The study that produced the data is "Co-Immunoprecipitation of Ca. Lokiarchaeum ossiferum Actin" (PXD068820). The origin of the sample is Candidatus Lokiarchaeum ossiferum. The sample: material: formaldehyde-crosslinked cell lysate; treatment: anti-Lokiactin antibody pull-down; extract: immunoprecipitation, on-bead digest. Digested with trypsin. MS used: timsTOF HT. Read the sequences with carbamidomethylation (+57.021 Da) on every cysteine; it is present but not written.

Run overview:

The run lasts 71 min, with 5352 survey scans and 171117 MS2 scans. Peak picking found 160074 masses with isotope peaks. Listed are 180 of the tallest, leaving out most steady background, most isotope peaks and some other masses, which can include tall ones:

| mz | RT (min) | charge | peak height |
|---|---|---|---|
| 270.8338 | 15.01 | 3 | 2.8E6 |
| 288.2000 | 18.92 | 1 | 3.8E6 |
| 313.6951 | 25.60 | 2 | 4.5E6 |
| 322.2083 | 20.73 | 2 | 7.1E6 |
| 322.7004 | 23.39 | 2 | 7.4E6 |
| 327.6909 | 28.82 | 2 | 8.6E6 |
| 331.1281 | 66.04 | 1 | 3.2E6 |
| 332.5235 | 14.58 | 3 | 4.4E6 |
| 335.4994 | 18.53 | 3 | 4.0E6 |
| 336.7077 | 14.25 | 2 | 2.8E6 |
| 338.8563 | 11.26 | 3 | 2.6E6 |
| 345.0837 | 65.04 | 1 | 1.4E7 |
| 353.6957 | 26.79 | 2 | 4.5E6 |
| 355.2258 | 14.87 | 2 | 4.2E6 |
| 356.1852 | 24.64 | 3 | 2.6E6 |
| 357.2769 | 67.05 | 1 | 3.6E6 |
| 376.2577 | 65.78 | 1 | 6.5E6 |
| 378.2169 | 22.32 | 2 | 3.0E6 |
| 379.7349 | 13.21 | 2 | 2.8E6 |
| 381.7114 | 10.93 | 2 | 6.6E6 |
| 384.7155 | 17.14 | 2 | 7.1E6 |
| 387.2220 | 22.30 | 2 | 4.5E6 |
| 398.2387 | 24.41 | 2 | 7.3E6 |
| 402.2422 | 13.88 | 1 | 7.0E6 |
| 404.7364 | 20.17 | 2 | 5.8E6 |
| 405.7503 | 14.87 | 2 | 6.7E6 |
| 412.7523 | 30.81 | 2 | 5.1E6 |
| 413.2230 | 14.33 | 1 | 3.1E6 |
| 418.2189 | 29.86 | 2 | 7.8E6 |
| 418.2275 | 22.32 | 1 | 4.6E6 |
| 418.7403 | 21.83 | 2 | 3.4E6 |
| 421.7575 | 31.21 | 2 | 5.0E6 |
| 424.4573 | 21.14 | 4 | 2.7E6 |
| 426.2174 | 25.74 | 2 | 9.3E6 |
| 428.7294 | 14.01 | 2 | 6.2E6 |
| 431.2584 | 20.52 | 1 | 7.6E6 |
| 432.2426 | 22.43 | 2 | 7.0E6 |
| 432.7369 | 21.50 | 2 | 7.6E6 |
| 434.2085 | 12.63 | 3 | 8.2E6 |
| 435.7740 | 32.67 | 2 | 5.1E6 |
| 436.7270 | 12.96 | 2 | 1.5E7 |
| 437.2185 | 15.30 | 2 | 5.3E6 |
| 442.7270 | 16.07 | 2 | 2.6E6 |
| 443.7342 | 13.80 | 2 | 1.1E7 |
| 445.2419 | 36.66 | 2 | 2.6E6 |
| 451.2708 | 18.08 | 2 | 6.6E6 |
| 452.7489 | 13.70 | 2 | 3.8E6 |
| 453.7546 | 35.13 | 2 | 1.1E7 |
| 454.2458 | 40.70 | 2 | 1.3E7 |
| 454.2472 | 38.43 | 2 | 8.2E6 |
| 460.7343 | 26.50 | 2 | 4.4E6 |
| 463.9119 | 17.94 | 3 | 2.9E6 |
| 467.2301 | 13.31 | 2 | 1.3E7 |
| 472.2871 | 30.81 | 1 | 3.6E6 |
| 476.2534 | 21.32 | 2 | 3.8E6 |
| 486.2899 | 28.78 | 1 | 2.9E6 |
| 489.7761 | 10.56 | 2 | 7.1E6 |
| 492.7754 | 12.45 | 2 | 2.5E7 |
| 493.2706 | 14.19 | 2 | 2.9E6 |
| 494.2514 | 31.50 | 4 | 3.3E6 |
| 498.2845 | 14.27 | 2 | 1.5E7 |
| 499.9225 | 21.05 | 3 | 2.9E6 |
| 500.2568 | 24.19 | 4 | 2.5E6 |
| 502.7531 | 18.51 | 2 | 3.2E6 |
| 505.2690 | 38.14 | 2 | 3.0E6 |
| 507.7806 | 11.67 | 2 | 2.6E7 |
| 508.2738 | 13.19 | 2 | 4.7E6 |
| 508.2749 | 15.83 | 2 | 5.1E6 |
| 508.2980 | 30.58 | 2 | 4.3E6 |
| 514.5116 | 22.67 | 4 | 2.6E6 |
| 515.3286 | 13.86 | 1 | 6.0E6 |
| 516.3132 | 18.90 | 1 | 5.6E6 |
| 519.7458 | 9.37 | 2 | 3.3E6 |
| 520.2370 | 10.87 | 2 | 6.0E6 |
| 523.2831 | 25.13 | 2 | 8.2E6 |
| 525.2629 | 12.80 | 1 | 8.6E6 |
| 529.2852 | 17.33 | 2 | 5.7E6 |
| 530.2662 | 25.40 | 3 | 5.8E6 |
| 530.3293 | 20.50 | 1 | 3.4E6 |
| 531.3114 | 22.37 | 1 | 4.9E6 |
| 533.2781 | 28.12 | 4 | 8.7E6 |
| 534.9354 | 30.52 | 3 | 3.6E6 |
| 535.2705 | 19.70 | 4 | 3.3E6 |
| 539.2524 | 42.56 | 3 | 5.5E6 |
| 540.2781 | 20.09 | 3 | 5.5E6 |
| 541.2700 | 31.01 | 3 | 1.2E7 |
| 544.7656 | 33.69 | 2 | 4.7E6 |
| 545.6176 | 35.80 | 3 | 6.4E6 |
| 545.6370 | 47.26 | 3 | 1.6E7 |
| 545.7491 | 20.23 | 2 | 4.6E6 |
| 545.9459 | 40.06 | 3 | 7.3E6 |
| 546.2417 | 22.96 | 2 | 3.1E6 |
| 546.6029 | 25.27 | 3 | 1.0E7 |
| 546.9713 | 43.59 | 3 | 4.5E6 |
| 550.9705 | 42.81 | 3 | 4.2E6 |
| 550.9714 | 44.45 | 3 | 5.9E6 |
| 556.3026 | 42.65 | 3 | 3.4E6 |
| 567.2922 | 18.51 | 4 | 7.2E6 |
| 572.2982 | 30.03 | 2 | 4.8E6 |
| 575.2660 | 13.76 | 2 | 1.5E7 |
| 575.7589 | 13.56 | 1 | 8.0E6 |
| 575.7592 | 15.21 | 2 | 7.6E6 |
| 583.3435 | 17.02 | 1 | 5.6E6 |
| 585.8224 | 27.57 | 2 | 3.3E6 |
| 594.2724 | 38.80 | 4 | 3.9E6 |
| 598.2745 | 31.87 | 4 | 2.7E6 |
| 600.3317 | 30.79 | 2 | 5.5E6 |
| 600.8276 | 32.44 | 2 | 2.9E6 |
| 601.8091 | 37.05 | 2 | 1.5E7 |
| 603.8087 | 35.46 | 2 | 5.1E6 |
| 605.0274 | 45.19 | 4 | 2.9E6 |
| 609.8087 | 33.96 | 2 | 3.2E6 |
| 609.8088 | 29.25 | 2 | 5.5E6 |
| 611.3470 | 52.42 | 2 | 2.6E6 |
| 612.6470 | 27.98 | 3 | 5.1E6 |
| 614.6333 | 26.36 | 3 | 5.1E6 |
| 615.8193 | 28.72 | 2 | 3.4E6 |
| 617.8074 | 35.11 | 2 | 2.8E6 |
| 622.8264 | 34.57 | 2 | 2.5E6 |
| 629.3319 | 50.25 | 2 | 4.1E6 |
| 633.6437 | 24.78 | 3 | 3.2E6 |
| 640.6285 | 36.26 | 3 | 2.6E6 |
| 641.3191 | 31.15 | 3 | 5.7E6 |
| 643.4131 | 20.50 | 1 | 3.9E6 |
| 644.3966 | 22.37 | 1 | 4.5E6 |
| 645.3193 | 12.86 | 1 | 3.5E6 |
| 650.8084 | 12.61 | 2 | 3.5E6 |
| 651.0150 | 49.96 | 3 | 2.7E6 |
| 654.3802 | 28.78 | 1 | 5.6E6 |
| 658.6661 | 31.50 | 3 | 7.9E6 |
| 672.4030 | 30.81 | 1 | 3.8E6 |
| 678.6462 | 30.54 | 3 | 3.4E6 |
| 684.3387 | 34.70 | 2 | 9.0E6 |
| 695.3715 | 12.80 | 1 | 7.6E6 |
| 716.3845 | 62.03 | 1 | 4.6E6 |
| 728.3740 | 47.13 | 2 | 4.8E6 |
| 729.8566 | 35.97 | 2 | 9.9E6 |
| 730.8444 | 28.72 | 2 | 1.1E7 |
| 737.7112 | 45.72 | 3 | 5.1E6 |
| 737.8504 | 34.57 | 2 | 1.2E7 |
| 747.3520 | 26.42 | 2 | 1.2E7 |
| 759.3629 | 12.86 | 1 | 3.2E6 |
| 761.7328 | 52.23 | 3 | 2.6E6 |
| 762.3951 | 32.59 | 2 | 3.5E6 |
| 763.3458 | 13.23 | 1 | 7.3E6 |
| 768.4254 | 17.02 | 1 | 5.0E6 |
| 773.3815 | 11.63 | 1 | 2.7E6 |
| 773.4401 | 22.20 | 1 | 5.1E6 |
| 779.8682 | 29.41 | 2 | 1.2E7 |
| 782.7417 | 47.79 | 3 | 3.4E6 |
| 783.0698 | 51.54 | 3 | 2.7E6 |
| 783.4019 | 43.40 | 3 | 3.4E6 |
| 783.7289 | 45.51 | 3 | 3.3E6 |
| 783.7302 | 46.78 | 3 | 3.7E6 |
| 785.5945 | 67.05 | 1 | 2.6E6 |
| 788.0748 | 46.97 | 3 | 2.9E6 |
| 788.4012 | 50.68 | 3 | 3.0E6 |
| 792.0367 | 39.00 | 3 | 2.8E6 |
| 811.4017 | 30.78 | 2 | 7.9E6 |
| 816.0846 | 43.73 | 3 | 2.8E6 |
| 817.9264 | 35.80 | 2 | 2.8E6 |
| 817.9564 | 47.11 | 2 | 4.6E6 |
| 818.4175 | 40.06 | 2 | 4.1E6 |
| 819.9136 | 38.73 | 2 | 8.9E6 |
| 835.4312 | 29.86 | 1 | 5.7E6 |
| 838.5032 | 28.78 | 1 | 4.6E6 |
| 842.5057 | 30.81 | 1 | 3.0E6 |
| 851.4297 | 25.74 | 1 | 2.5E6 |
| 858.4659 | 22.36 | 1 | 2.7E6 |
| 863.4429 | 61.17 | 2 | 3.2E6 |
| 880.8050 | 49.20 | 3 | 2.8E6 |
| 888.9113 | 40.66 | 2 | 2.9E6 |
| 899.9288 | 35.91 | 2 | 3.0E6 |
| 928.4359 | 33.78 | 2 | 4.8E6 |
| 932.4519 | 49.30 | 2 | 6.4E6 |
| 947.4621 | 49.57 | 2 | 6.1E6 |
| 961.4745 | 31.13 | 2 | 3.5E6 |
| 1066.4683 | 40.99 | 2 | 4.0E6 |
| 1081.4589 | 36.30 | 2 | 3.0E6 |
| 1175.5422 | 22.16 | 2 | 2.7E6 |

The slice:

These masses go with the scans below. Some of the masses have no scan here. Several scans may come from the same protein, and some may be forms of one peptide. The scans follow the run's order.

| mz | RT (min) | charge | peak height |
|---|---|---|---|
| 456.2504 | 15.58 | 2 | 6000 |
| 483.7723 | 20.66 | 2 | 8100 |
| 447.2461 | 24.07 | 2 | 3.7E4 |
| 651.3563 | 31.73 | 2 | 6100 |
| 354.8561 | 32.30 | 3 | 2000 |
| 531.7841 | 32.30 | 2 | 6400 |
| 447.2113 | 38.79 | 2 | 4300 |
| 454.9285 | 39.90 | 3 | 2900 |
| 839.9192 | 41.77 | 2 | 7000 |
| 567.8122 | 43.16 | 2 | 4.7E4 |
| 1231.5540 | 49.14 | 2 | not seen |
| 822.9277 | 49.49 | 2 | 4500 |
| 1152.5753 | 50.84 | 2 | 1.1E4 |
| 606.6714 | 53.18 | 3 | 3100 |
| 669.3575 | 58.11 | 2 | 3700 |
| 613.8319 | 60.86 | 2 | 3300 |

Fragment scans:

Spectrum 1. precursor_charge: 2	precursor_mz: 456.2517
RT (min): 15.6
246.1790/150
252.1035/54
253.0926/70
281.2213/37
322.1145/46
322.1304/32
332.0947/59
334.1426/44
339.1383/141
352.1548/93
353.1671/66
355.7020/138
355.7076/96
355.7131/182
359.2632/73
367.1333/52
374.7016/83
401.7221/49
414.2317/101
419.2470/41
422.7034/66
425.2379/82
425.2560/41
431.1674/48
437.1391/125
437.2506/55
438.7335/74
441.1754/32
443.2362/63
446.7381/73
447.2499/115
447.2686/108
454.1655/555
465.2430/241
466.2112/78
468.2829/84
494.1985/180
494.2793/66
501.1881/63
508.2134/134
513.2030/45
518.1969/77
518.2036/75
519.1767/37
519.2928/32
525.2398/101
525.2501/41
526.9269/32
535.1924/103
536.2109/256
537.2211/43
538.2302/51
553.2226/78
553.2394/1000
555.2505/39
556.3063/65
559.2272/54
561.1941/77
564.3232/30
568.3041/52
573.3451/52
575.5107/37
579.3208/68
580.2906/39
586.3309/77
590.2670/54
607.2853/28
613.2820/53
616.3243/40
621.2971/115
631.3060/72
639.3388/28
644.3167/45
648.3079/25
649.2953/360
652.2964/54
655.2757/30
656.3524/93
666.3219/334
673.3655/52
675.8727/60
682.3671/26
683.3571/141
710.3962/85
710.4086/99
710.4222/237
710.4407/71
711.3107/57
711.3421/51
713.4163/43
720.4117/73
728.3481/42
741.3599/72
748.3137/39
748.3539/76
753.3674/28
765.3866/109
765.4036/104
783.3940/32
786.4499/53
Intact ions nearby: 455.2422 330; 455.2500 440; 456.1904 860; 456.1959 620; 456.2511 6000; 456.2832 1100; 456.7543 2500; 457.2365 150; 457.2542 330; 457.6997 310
What each peak is: 553.2394 is b5 | 454.1655 is b4 | 649.2953 is b6-NH3 | 666.3219 is b6 | 536.2109 is b5-NH3 | 465.2430 is internal HDVI | 710.4222 is y6 | 355.7131 is y6++ | 246.1790 is y2 | 339.1383 is b3 | 437.1391 is b4-NH3 | 447.2499 is prec-H2O++ | 765.3866 is b7 | 525.2398 is a5 | 748.3539 is b7-NH3 | 359.2632 is y3 | 253.0926 is internal HD | 367.1333 is internal NHD | 322.1145 is b3-NH3 | 648.3079 is b6-H2O
Possible peptides: {"SNHDVIVK": "high"}

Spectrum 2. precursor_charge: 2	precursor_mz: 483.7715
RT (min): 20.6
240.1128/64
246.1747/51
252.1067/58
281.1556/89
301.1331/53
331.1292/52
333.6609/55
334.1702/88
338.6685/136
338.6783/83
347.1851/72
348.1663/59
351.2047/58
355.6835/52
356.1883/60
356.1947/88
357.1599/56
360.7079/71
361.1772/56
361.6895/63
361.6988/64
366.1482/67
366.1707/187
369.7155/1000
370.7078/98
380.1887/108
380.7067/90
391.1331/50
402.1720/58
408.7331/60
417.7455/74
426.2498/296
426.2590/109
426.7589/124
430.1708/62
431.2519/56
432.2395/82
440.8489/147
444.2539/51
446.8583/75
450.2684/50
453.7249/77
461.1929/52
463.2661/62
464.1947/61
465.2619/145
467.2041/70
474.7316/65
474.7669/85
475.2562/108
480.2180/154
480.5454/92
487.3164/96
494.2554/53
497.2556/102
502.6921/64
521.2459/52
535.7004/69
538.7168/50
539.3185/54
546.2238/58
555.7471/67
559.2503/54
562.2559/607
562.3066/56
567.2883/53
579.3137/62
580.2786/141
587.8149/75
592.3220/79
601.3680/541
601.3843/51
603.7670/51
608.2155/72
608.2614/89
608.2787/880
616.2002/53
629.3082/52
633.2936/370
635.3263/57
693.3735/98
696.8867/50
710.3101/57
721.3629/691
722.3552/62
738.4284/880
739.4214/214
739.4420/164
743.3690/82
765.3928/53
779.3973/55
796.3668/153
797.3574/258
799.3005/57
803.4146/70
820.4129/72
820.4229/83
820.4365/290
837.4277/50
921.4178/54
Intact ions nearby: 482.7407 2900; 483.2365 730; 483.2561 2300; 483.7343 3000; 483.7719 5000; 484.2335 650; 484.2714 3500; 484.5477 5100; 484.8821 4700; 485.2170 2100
What each peak is: 369.7155 is y6++ | 608.2787 is b5 | 738.4284 is y6 | 721.3629 is b6 | 601.3680 is y5 | 820.4365 is b7 | 366.1707 is b3 | 480.2180 is b4 | 426.2590 is y7++ | 475.2562 is prec-NH3++ | 487.3164 is y4 | 356.1947 is internal NQI | 474.7669 is prec-H2O++ | 417.7455 is y7-NH3++ | 803.4146 is b7-NH3 | 348.1663 is b3-H2O | 252.1067 is internal HN
Possible peptides: {"DIHNQIVK": "high"}

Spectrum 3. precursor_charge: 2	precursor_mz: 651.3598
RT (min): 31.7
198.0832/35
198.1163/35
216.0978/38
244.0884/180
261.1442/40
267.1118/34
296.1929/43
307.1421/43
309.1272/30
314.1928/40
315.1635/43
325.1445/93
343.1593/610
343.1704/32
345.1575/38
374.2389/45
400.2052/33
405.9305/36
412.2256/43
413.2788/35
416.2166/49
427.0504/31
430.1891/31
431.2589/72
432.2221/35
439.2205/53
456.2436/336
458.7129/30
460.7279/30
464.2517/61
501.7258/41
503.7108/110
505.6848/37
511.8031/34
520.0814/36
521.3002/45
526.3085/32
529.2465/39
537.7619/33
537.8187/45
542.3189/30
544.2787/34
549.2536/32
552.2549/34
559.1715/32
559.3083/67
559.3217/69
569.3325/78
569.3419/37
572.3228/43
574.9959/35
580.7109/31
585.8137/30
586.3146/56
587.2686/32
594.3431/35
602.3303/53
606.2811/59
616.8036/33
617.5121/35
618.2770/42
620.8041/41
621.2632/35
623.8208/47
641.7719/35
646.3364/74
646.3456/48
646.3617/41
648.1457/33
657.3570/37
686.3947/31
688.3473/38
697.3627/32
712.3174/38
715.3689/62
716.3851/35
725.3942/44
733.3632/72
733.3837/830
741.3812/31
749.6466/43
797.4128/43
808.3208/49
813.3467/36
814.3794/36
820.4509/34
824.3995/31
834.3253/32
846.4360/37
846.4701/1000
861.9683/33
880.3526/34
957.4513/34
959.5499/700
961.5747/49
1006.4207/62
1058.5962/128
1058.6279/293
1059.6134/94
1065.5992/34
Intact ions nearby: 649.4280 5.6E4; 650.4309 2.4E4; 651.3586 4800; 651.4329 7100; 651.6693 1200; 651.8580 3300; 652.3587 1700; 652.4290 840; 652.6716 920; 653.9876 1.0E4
What each peak is: 846.4701 is y8 | 733.3837 is y7 | 959.5499 is y9 | 343.1593 is b3 | 456.2436 is b4 | 1058.6279 is y10 | 244.0884 is b2 | 325.1445 is b3-H2O | 569.3325 is b5 | 431.2589 is y4 | 559.3217 is y5 | 715.3689 is y7-H2O | 439.2205 is b4-NH3 | 646.3456 is y6 | 374.2389 is y3 | 521.3002 is y10-NH3++ | 725.3942 is b7-H2O | 315.1635 is a3 | 216.0978 is a2 | 594.3431 is y11++ | 585.8137 is y11-NH3++
Possible peptides: {"NEVIISSQGINK": "high"}

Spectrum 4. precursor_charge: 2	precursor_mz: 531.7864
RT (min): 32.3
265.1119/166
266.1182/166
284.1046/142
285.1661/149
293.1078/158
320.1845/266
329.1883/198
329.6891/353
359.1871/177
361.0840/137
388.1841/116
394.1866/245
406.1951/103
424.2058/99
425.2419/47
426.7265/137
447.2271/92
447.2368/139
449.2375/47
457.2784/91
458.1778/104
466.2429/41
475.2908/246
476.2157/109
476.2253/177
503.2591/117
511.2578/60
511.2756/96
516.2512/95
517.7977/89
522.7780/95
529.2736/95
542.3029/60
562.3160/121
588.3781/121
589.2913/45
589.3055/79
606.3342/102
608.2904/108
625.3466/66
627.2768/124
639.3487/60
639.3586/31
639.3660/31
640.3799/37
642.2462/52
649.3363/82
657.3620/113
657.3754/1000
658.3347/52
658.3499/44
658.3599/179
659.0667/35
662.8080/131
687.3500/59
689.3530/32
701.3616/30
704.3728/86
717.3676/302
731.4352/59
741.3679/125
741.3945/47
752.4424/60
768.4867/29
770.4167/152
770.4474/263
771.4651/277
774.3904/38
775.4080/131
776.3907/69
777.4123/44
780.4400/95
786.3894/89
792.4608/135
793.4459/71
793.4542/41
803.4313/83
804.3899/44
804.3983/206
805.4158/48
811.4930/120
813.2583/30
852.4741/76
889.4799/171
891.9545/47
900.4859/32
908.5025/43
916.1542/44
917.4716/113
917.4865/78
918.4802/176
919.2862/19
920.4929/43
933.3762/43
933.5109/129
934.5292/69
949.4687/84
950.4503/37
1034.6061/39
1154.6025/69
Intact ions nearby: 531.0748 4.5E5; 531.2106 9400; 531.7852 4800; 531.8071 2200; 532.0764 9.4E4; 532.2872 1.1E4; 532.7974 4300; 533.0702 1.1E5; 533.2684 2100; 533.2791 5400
What each peak is: 657.3754 is y5 | 770.4474 is y6 | 329.1883 is y5++ | 293.1078 is b2 | 447.2368 is y3 | 933.5109 is y7 | 503.2591 is b4 | 388.1841 is b3-H2O | 406.1951 is b3 | 522.7780 is prec-H2O++ | 542.3029 is y4-H2O
Possible peptides: {"EYLPIYHK": "high"}

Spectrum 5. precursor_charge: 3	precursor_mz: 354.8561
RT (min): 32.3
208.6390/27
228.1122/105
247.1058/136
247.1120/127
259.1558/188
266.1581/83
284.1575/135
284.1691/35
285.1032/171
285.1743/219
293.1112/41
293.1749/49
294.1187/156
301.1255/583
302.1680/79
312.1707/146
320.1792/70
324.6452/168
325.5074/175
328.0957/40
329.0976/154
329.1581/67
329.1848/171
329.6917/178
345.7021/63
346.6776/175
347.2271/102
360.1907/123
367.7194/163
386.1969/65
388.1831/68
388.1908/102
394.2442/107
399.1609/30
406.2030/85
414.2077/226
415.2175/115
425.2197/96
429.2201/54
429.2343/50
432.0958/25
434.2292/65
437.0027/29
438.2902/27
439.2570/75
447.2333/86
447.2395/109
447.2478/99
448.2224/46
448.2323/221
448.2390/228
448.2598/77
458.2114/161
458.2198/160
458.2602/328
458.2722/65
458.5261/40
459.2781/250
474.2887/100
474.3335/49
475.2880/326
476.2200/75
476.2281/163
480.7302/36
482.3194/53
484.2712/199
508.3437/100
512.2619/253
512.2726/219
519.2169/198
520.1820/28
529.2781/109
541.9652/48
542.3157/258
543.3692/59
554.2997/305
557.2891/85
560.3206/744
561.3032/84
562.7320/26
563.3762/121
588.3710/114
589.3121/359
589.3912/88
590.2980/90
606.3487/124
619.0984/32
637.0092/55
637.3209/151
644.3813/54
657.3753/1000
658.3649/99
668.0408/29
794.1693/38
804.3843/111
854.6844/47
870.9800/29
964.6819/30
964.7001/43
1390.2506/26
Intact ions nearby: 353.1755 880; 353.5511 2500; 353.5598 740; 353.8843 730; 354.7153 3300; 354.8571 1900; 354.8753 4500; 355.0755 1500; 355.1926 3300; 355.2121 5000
The same neutral mass as scan 4, in a different charge state and at about the same time. Recurring here: that scan's b2, b3, y3, y5 and y5++.
What each peak is: 657.3753 is y5 | 560.3206 is y4 | 329.1848 is y5++ | 447.2333 is y3 | 406.2030 is b3 | 266.1581 is y2-H2O | 388.1831 is b3-H2O | 429.2201 is y3-H2O | 293.1112 is b2 | 284.1691 is y2
Possible peptides: {"EYLPIYHK": "fairly high"}

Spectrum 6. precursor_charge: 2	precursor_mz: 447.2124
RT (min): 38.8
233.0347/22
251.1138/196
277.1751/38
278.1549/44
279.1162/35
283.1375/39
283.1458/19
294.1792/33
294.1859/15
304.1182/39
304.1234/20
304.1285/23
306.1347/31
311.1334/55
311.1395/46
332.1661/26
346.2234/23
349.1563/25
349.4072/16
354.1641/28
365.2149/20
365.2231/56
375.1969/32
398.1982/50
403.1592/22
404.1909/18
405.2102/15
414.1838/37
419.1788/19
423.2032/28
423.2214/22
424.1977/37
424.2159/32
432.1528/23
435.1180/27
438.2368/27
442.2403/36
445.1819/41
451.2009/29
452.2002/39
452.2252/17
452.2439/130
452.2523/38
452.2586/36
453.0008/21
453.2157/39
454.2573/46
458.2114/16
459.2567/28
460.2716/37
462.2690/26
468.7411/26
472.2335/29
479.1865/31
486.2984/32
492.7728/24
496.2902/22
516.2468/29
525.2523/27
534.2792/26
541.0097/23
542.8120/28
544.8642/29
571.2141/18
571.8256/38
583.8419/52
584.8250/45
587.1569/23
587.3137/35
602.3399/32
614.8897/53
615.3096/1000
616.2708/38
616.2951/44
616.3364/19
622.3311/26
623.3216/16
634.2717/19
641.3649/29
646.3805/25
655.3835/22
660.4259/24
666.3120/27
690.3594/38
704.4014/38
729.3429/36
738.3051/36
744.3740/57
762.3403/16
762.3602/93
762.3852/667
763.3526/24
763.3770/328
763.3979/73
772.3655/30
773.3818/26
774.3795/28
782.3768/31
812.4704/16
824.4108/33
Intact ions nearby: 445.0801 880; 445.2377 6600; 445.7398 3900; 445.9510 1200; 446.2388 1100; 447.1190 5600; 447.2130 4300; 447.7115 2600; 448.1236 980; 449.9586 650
What each peak is: 615.3096 is y5 | 762.3852 is y6 | 744.3740 is y6-H2O | 452.2523 is y4 | 414.1838 is a3 | 279.1162 is b2 | 294.1792 is y2 | 365.2149 is y3
Possible peptides: {"MFYSAFK": "fairly high"}

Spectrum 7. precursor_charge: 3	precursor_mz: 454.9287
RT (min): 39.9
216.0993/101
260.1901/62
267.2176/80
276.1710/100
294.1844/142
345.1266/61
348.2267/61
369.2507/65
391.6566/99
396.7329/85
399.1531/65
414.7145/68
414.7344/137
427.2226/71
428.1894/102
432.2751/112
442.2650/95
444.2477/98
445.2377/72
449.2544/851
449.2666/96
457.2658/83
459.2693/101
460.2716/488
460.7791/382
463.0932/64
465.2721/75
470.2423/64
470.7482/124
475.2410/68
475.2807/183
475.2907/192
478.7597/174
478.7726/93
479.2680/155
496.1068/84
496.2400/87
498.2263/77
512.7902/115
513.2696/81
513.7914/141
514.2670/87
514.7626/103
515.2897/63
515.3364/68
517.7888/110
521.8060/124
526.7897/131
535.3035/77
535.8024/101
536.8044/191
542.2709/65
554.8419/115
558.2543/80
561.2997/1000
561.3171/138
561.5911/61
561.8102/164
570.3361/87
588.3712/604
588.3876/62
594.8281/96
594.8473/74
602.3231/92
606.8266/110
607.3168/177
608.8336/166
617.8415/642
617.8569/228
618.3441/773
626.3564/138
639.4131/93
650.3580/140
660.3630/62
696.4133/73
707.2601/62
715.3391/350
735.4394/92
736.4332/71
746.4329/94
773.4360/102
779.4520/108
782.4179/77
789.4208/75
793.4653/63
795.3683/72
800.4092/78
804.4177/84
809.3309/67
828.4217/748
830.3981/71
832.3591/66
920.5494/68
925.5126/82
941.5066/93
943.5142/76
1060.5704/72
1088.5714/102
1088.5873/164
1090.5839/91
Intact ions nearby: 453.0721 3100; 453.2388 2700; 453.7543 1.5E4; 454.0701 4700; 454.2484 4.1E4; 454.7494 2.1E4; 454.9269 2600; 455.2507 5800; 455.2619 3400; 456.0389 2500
What each peak is: 561.2997 is y9++ | 449.2544 is prec-NH3+++ | 618.3441 is y10++ iso1 | 617.8415 is y10++ | 460.2716 is y7++ | 478.7597 is b8++ | 608.8336 is b10++ | 294.1844 is y2 | 650.3580 is y5 | 526.7897 is b9-NH3++ | 517.7888 is y8++ | 535.8024 is b9++ iso1 | 276.1710 is y2-H2O | 444.2477 is b4 | 535.3035 is b9++ | 789.4208 is y6-NH3 | 696.4133 is b6-NH3 | 427.2226 is b4-NH3 | 470.2423 is b8-NH3++
Possible peptides: {"KLSDLRNELFK": "high"}

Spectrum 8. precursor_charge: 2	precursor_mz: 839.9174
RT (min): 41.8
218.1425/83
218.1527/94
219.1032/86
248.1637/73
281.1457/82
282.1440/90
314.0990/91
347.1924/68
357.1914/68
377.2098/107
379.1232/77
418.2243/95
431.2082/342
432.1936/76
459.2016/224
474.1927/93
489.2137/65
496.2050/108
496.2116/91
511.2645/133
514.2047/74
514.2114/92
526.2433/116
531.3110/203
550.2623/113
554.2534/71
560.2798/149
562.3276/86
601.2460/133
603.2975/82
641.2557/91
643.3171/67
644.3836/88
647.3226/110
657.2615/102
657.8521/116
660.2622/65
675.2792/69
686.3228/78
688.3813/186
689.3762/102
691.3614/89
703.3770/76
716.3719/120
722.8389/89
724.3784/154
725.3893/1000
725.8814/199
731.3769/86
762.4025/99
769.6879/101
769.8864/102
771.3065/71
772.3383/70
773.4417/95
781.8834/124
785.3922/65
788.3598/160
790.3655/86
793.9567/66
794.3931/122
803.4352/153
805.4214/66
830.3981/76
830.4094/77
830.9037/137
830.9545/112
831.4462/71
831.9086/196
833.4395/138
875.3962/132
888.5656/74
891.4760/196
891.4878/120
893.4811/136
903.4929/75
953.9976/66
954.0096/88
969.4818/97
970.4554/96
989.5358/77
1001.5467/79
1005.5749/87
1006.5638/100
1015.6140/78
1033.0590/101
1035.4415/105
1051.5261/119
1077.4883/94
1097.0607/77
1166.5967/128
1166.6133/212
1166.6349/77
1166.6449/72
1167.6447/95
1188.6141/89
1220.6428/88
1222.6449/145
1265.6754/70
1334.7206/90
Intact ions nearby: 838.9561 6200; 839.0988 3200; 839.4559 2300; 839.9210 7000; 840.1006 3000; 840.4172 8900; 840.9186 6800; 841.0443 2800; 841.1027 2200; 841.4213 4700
What each peak is: 431.2082 is a4 | 459.2016 is b4 | 891.4760 is y8 | 788.3598 is b7 | 724.3784 is y13++ | 830.9037 is prec-H2O++ | 875.3962 is b8 | 657.2615 is b6-H2O | 970.4554 is b9-H2O | 691.3614 is y6 | 1220.6428 is y11 | 562.3276 is y5 | 248.1637 is y2 | 675.2792 is b6
Possible peptides: {"CANISEISLESVQTK": "fairly high"}

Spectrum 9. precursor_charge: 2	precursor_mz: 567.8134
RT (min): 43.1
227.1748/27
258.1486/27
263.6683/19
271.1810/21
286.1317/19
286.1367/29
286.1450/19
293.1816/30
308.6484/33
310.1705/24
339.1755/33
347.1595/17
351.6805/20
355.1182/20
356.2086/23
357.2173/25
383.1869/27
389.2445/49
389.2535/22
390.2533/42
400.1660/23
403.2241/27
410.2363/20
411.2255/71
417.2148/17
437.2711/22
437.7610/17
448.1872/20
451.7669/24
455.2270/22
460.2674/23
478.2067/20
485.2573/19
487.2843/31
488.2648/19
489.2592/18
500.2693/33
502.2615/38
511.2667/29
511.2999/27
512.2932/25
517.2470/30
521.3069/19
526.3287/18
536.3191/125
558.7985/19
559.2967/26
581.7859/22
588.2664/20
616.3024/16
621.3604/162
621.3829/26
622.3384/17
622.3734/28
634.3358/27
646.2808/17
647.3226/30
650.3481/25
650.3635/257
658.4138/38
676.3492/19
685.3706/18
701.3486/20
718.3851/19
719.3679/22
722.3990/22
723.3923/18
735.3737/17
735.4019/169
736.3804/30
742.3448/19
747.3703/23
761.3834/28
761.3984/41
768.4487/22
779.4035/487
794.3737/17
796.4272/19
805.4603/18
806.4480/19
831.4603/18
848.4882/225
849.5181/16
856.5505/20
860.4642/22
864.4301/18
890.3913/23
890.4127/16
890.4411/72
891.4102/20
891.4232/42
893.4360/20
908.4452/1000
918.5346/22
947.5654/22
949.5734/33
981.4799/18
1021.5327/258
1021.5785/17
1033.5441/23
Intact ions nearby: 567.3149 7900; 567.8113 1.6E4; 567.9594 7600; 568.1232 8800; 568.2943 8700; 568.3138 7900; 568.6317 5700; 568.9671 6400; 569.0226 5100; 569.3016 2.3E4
What each peak is: 848.4882 is y7 | 735.4019 is y6 | 621.3604 is y5 | 411.2255 is y3 | 286.1367 is b3 | 258.1486 is a3 | 559.2967 is prec-NH3++ iso1 | 310.1705 is y2 | 947.5654 is y8 | 558.7985 is prec-NH3++ | 806.4480 is b8-H2O | 718.3851 is y6-NH3 | 831.4603 is y7-NH3 | 723.3923 is b7
Possible peptides: {"DAVLNPLTYK via the M+1 peak": "high"}

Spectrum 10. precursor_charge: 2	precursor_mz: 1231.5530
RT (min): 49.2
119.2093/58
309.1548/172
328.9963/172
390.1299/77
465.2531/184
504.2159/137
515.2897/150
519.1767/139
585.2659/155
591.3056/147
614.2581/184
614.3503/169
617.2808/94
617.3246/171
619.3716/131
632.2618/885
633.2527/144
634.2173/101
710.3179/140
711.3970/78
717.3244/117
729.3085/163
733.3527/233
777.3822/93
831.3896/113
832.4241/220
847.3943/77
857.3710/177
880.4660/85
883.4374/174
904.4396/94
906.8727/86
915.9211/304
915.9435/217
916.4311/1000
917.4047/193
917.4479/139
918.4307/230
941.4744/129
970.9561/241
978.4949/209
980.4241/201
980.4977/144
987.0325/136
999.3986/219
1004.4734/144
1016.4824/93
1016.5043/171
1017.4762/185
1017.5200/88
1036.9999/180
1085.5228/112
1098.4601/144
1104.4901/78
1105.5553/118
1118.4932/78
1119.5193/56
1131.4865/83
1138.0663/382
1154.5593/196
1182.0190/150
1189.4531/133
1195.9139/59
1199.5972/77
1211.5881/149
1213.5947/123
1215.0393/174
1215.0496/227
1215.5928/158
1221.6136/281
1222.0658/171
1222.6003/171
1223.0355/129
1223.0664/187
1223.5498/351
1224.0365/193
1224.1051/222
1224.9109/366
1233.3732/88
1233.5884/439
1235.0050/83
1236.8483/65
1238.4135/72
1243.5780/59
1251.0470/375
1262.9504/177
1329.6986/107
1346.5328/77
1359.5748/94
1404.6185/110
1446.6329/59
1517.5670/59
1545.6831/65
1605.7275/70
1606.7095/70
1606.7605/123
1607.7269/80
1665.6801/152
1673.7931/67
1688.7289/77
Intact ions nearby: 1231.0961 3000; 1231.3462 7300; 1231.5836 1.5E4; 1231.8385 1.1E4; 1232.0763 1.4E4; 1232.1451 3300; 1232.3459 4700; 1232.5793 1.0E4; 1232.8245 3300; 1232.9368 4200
What each peak is: 632.2618 is b5 | 915.9211 is y16++ | 614.2581 is b5-H2O | 1036.9999 is y18++ | 857.3710 is b7 | 617.3246 is y5 | 1016.5043 is y9 | 729.3085 is b6 | 917.4479 is y8 | 1223.0355 is prec-NH3++ | 1085.5228 is y10-H2O | 1359.5748 is b11 | 390.1299 is b3 | 1605.7275 is y14 | 1545.6831 is b13 | 1446.6329 is b12
Possible peptides: {"MEEIEPQPFEESVANDAELER": "fairly high"}

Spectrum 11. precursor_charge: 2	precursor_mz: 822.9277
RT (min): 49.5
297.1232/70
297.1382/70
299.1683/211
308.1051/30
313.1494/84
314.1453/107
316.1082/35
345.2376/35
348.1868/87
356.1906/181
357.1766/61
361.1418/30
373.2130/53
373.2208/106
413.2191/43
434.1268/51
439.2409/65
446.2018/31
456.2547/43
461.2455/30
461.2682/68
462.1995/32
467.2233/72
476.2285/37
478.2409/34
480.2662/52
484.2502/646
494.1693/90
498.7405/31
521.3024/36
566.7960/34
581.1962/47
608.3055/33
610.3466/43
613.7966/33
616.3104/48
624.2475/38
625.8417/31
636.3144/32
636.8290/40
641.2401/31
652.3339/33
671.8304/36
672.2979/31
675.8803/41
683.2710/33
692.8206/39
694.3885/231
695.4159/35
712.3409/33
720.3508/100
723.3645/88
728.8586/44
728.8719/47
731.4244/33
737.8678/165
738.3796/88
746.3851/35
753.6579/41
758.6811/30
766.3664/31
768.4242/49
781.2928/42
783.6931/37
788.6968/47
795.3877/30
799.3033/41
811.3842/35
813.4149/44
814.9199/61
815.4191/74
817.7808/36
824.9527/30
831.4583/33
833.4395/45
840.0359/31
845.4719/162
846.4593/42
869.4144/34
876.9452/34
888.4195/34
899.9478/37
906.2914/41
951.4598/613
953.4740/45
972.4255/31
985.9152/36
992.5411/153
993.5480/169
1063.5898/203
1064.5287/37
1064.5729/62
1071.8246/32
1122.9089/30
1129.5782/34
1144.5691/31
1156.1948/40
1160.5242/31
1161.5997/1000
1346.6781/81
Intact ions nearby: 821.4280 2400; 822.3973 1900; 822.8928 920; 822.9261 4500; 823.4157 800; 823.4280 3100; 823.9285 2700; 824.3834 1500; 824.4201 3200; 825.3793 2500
What each peak is: 1161.5997 is y10 | 484.2502 is b5 | 951.4598 is y8 | 694.3885 is b7 | 299.1683 is b3 | 356.1906 is b4 | 737.8678 is y13++ | 314.1453 is internal QGQ | 723.3645 is y6 | 348.1868 is y3 | 1346.6781 is y12 | 467.2233 is b5-NH3 | 461.2682 is y4 | 728.8719 is y13-H2O++ | 456.2547 is a5 | 636.8290 is y11-NH3++ | 476.2285 is y8++ | 1064.5287 is y9 | 636.3144 is y11-H2O++ | 1144.5691 is y10-NH3
Possible peptides: {"AVQGQPLPMDFINSK": "high"}

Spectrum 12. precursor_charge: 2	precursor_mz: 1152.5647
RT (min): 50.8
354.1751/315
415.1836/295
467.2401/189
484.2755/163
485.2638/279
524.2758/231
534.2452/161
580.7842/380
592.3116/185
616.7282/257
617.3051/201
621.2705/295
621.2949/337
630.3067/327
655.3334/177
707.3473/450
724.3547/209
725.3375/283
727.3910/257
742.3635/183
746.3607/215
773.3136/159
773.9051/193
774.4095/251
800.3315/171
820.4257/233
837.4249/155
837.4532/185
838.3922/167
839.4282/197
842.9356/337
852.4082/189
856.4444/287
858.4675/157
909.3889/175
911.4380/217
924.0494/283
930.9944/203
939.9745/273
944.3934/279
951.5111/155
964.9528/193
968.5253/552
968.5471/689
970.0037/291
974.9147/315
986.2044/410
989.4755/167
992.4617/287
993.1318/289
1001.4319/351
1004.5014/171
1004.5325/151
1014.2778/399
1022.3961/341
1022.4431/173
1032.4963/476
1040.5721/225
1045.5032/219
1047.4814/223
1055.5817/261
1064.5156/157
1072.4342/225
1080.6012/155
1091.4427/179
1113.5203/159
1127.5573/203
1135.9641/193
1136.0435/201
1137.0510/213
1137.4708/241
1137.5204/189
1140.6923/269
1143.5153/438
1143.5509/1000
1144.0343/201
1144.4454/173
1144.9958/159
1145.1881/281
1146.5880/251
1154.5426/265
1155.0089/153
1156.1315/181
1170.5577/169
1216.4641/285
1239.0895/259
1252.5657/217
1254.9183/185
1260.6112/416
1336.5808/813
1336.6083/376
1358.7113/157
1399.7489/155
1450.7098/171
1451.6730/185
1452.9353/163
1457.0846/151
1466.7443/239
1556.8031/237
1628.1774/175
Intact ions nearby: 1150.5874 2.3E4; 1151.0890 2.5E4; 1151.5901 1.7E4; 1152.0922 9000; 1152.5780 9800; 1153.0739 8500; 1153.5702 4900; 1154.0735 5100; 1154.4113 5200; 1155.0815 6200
What each peak is: 1143.5509 is prec-H2O++ | 1336.5808 is y12 | 968.5471 is b9 | 621.2705 is y5 | 725.3375 is y13++ | 1055.5817 is b10 | 1466.7443 is b14-NH3 | 524.2758 is b5-NH3 | 724.3547 is b7-H2O | 1144.0343 is prec-NH3++ | 837.4532 is b8-H2O | 742.3635 is b7 | 655.3334 is b6 | 1022.4431 is y9 | 484.2755 is b4 | 534.2452 is y4 | 951.5111 is b9-NH3
Possible peptides: {"QIEIGNSIISNINSAESEEEK": "fairly high"}

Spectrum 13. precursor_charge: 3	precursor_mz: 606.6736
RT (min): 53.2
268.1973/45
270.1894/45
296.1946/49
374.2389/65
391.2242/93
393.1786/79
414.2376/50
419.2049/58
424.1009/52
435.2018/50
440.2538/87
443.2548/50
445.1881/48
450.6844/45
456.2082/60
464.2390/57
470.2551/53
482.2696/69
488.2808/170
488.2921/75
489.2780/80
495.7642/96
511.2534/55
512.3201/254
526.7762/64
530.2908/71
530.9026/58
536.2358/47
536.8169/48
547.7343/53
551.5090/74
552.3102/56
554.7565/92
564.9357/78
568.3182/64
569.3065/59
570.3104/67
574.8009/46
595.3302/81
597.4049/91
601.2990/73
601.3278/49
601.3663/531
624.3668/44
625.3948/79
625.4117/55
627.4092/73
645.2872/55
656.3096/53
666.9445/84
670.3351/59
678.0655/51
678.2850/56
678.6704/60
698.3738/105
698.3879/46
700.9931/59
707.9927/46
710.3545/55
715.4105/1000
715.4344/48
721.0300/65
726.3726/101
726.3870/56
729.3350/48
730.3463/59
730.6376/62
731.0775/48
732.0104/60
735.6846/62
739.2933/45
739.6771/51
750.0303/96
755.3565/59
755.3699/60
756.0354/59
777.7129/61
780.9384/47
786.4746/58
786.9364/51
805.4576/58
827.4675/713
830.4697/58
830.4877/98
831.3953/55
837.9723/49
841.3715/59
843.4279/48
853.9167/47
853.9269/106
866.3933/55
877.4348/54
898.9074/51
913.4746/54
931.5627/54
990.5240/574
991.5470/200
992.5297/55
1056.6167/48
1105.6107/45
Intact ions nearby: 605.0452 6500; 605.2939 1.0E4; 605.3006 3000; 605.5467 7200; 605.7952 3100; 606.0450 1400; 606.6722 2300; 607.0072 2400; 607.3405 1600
What each peak is: 715.4105 is y6 | 827.4675 is b7 | 990.5240 is b8 | 601.3663 is y5 | 512.3201 is b4 | 991.5470 is y8 | 488.2808 is y4 | 495.7642 is b8++ | 597.4049 is a5 | 625.3948 is b5 | 374.2389 is y3 | 552.3102 is b9++ | 414.2376 is b7++ | 698.3879 is y6-NH3 | 270.1894 is b2
Possible peptides: {"IREILSDYLNLNNIK": "high"}

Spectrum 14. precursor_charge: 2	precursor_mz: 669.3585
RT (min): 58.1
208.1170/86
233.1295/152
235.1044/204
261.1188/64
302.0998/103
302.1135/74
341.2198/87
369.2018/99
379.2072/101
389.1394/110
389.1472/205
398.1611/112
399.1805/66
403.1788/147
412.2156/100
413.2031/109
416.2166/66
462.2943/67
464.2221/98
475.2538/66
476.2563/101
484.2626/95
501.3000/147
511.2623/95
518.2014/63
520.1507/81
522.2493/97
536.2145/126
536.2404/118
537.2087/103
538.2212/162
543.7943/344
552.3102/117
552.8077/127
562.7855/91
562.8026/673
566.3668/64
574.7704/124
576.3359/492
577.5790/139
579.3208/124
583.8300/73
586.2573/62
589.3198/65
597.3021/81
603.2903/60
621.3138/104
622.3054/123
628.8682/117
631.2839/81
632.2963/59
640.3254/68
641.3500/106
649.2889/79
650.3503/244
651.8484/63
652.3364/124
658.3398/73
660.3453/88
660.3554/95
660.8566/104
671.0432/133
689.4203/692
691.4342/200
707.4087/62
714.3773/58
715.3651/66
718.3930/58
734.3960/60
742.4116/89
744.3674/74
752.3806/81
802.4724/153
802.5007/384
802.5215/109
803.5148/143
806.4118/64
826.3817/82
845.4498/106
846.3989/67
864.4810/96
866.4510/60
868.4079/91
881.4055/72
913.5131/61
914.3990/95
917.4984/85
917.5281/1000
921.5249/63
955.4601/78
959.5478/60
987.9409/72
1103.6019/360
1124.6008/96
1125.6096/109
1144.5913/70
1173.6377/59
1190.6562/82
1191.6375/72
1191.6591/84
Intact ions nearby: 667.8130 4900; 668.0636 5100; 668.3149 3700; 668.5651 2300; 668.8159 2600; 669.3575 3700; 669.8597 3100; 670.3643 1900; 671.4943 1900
What each peak is: 917.5281 is y8 | 689.4203 is y6 | 576.3359 is y5 | 802.5007 is y7 | 1103.6019 is y9 | 543.7943 is y9-NH3++ | 389.1472 is internal SWD | 235.1044 is b2 | 403.1788 is b3-H2O | 552.8077 is y9++ iso1 | 536.2145 is b4 | 552.3102 is y9++ | 660.8566 is prec-NH3++ | 660.3554 is prec-H2O++ | 341.2198 is internal LIN | 1191.6591 is y10 iso1 | 1190.6562 is y10 | 631.2839 is b5-H2O | 649.2889 is b5 | 744.3674 is b6-H2O | 462.2943 is y4 | 518.2014 is b4-H2O | 1173.6377 is y10-NH3
Possible peptides: {"FSWDLINTTLK": "high"}

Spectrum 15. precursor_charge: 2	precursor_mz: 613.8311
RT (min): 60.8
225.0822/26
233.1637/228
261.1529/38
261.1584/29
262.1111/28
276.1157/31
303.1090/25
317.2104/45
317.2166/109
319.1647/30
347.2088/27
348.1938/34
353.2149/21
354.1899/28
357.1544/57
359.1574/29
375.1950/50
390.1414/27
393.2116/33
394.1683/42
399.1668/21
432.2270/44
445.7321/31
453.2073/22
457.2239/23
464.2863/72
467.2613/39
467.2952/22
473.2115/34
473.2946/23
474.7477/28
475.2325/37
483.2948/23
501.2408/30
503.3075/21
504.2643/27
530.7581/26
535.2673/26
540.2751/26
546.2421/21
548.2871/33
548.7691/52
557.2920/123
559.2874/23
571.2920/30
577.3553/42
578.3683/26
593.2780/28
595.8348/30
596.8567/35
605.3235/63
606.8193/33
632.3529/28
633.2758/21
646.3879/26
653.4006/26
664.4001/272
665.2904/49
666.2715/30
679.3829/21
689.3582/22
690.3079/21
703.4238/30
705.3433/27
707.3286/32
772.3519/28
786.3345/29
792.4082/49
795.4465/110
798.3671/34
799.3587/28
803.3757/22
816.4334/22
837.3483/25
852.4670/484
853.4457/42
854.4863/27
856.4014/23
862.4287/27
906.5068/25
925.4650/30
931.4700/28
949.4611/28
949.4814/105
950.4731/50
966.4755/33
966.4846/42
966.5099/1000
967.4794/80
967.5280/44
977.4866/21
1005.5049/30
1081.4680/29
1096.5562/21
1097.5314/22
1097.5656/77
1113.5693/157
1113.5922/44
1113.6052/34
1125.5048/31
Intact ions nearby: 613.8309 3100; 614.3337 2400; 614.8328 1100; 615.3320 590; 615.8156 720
What each peak is: 966.5099 is y9 | 852.4670 is y8 | 664.4001 is y6 | 233.1637 is a2 | 1113.5693 is y10 | 557.2920 is y10++ | 795.4465 is y7 | 317.2166 is y3 | 949.4814 is y9-NH3 | 967.4794 is b9 | 464.2863 is y4 | 605.3235 is prec-NH3++ | 548.7691 is y10-NH3++ | 432.2270 is b4 | 348.1938 is internal SLF | 548.2871 is y10-H2O++ | 261.1584 is b2 | 949.4611 is b9-H2O | 474.7477 is y9-H2O++ | 347.2088 is a3 | 390.1414 is internal NGMS | 646.3879 is y6-H2O | 1096.5562 is y10-NH3 | 546.2421 is b5-NH3 | 633.2758 is b6-NH3
Possible peptides: {"LFNGMSLFGIK": "high"}

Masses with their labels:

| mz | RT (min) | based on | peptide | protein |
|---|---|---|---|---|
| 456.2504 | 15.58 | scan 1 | SNHDVIVK | Helicase ATP-binding domain-containing protein (A0ABY6HQD2) |
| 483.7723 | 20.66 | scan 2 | DIHNQIVK | Helicase ATP-binding domain-containing protein (A0ABY6HQD2) |
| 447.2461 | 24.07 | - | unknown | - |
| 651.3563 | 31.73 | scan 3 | NEVIISSQGINK | Helicase ATP-binding domain-containing protein (A0ABY6HQD2) |
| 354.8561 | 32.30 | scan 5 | EYLPIYHK | Helicase ATP-binding domain-containing protein (A0ABY6HQD2) |
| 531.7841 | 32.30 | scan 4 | EYLPIYHK | Helicase ATP-binding domain-containing protein (A0ABY6HQD2) |
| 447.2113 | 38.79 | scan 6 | MFYSAFK | Helicase ATP-binding domain-containing protein (A0ABY6HQD2) |
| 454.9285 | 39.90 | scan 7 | KLSDLRNELFK | rpl29 |
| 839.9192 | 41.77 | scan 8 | CANISEISLESVQTK | Helicase ATP-binding domain-containing protein (A0ABY6HQD2) |
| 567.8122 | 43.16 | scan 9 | DAVLNPLTYK via the M+1 peak | Helicase ATP-binding domain-containing protein (A0ABY6HQD2) |
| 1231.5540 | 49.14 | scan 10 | MEEIEPQPFEESVANDAELER | Helicase ATP-binding domain-containing protein (A0ABY6HQD2) |
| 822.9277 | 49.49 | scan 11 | AVQGQPLPMDFINSK | Helicase ATP-binding domain-containing protein (A0ABY6HQD2) |
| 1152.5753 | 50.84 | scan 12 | QIEIGNSIISNINSAESEEEK | Helicase ATP-binding domain-containing protein (A0ABY6HQD2) |
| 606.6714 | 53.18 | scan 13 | IREILSDYLNLNNIK | Helicase ATP-binding domain-containing protein (A0ABY6HQD2) |
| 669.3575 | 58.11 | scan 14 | FSWDLINTTLK | Helicase ATP-binding domain-containing protein (A0ABY6HQD2) |
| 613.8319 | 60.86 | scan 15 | LFNGMSLFGIK | Helicase ATP-binding domain-containing protein (A0ABY6HQD2) |

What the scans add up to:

- Scans 1, 2, 3, 4, 5, 6, 8, 9, 10, 11, 12, 13, 14 and 15: 13 peptides of Helicase ATP-binding domain-containing protein (NEF87_001046, A0ABY6HQD2). These scans cover residues 52-59, 112-126, 136-146, 184-191, 233-258, 312-321, 388-395, 506-526, 553-573, 738-749 and 809-830 of its 849 residues.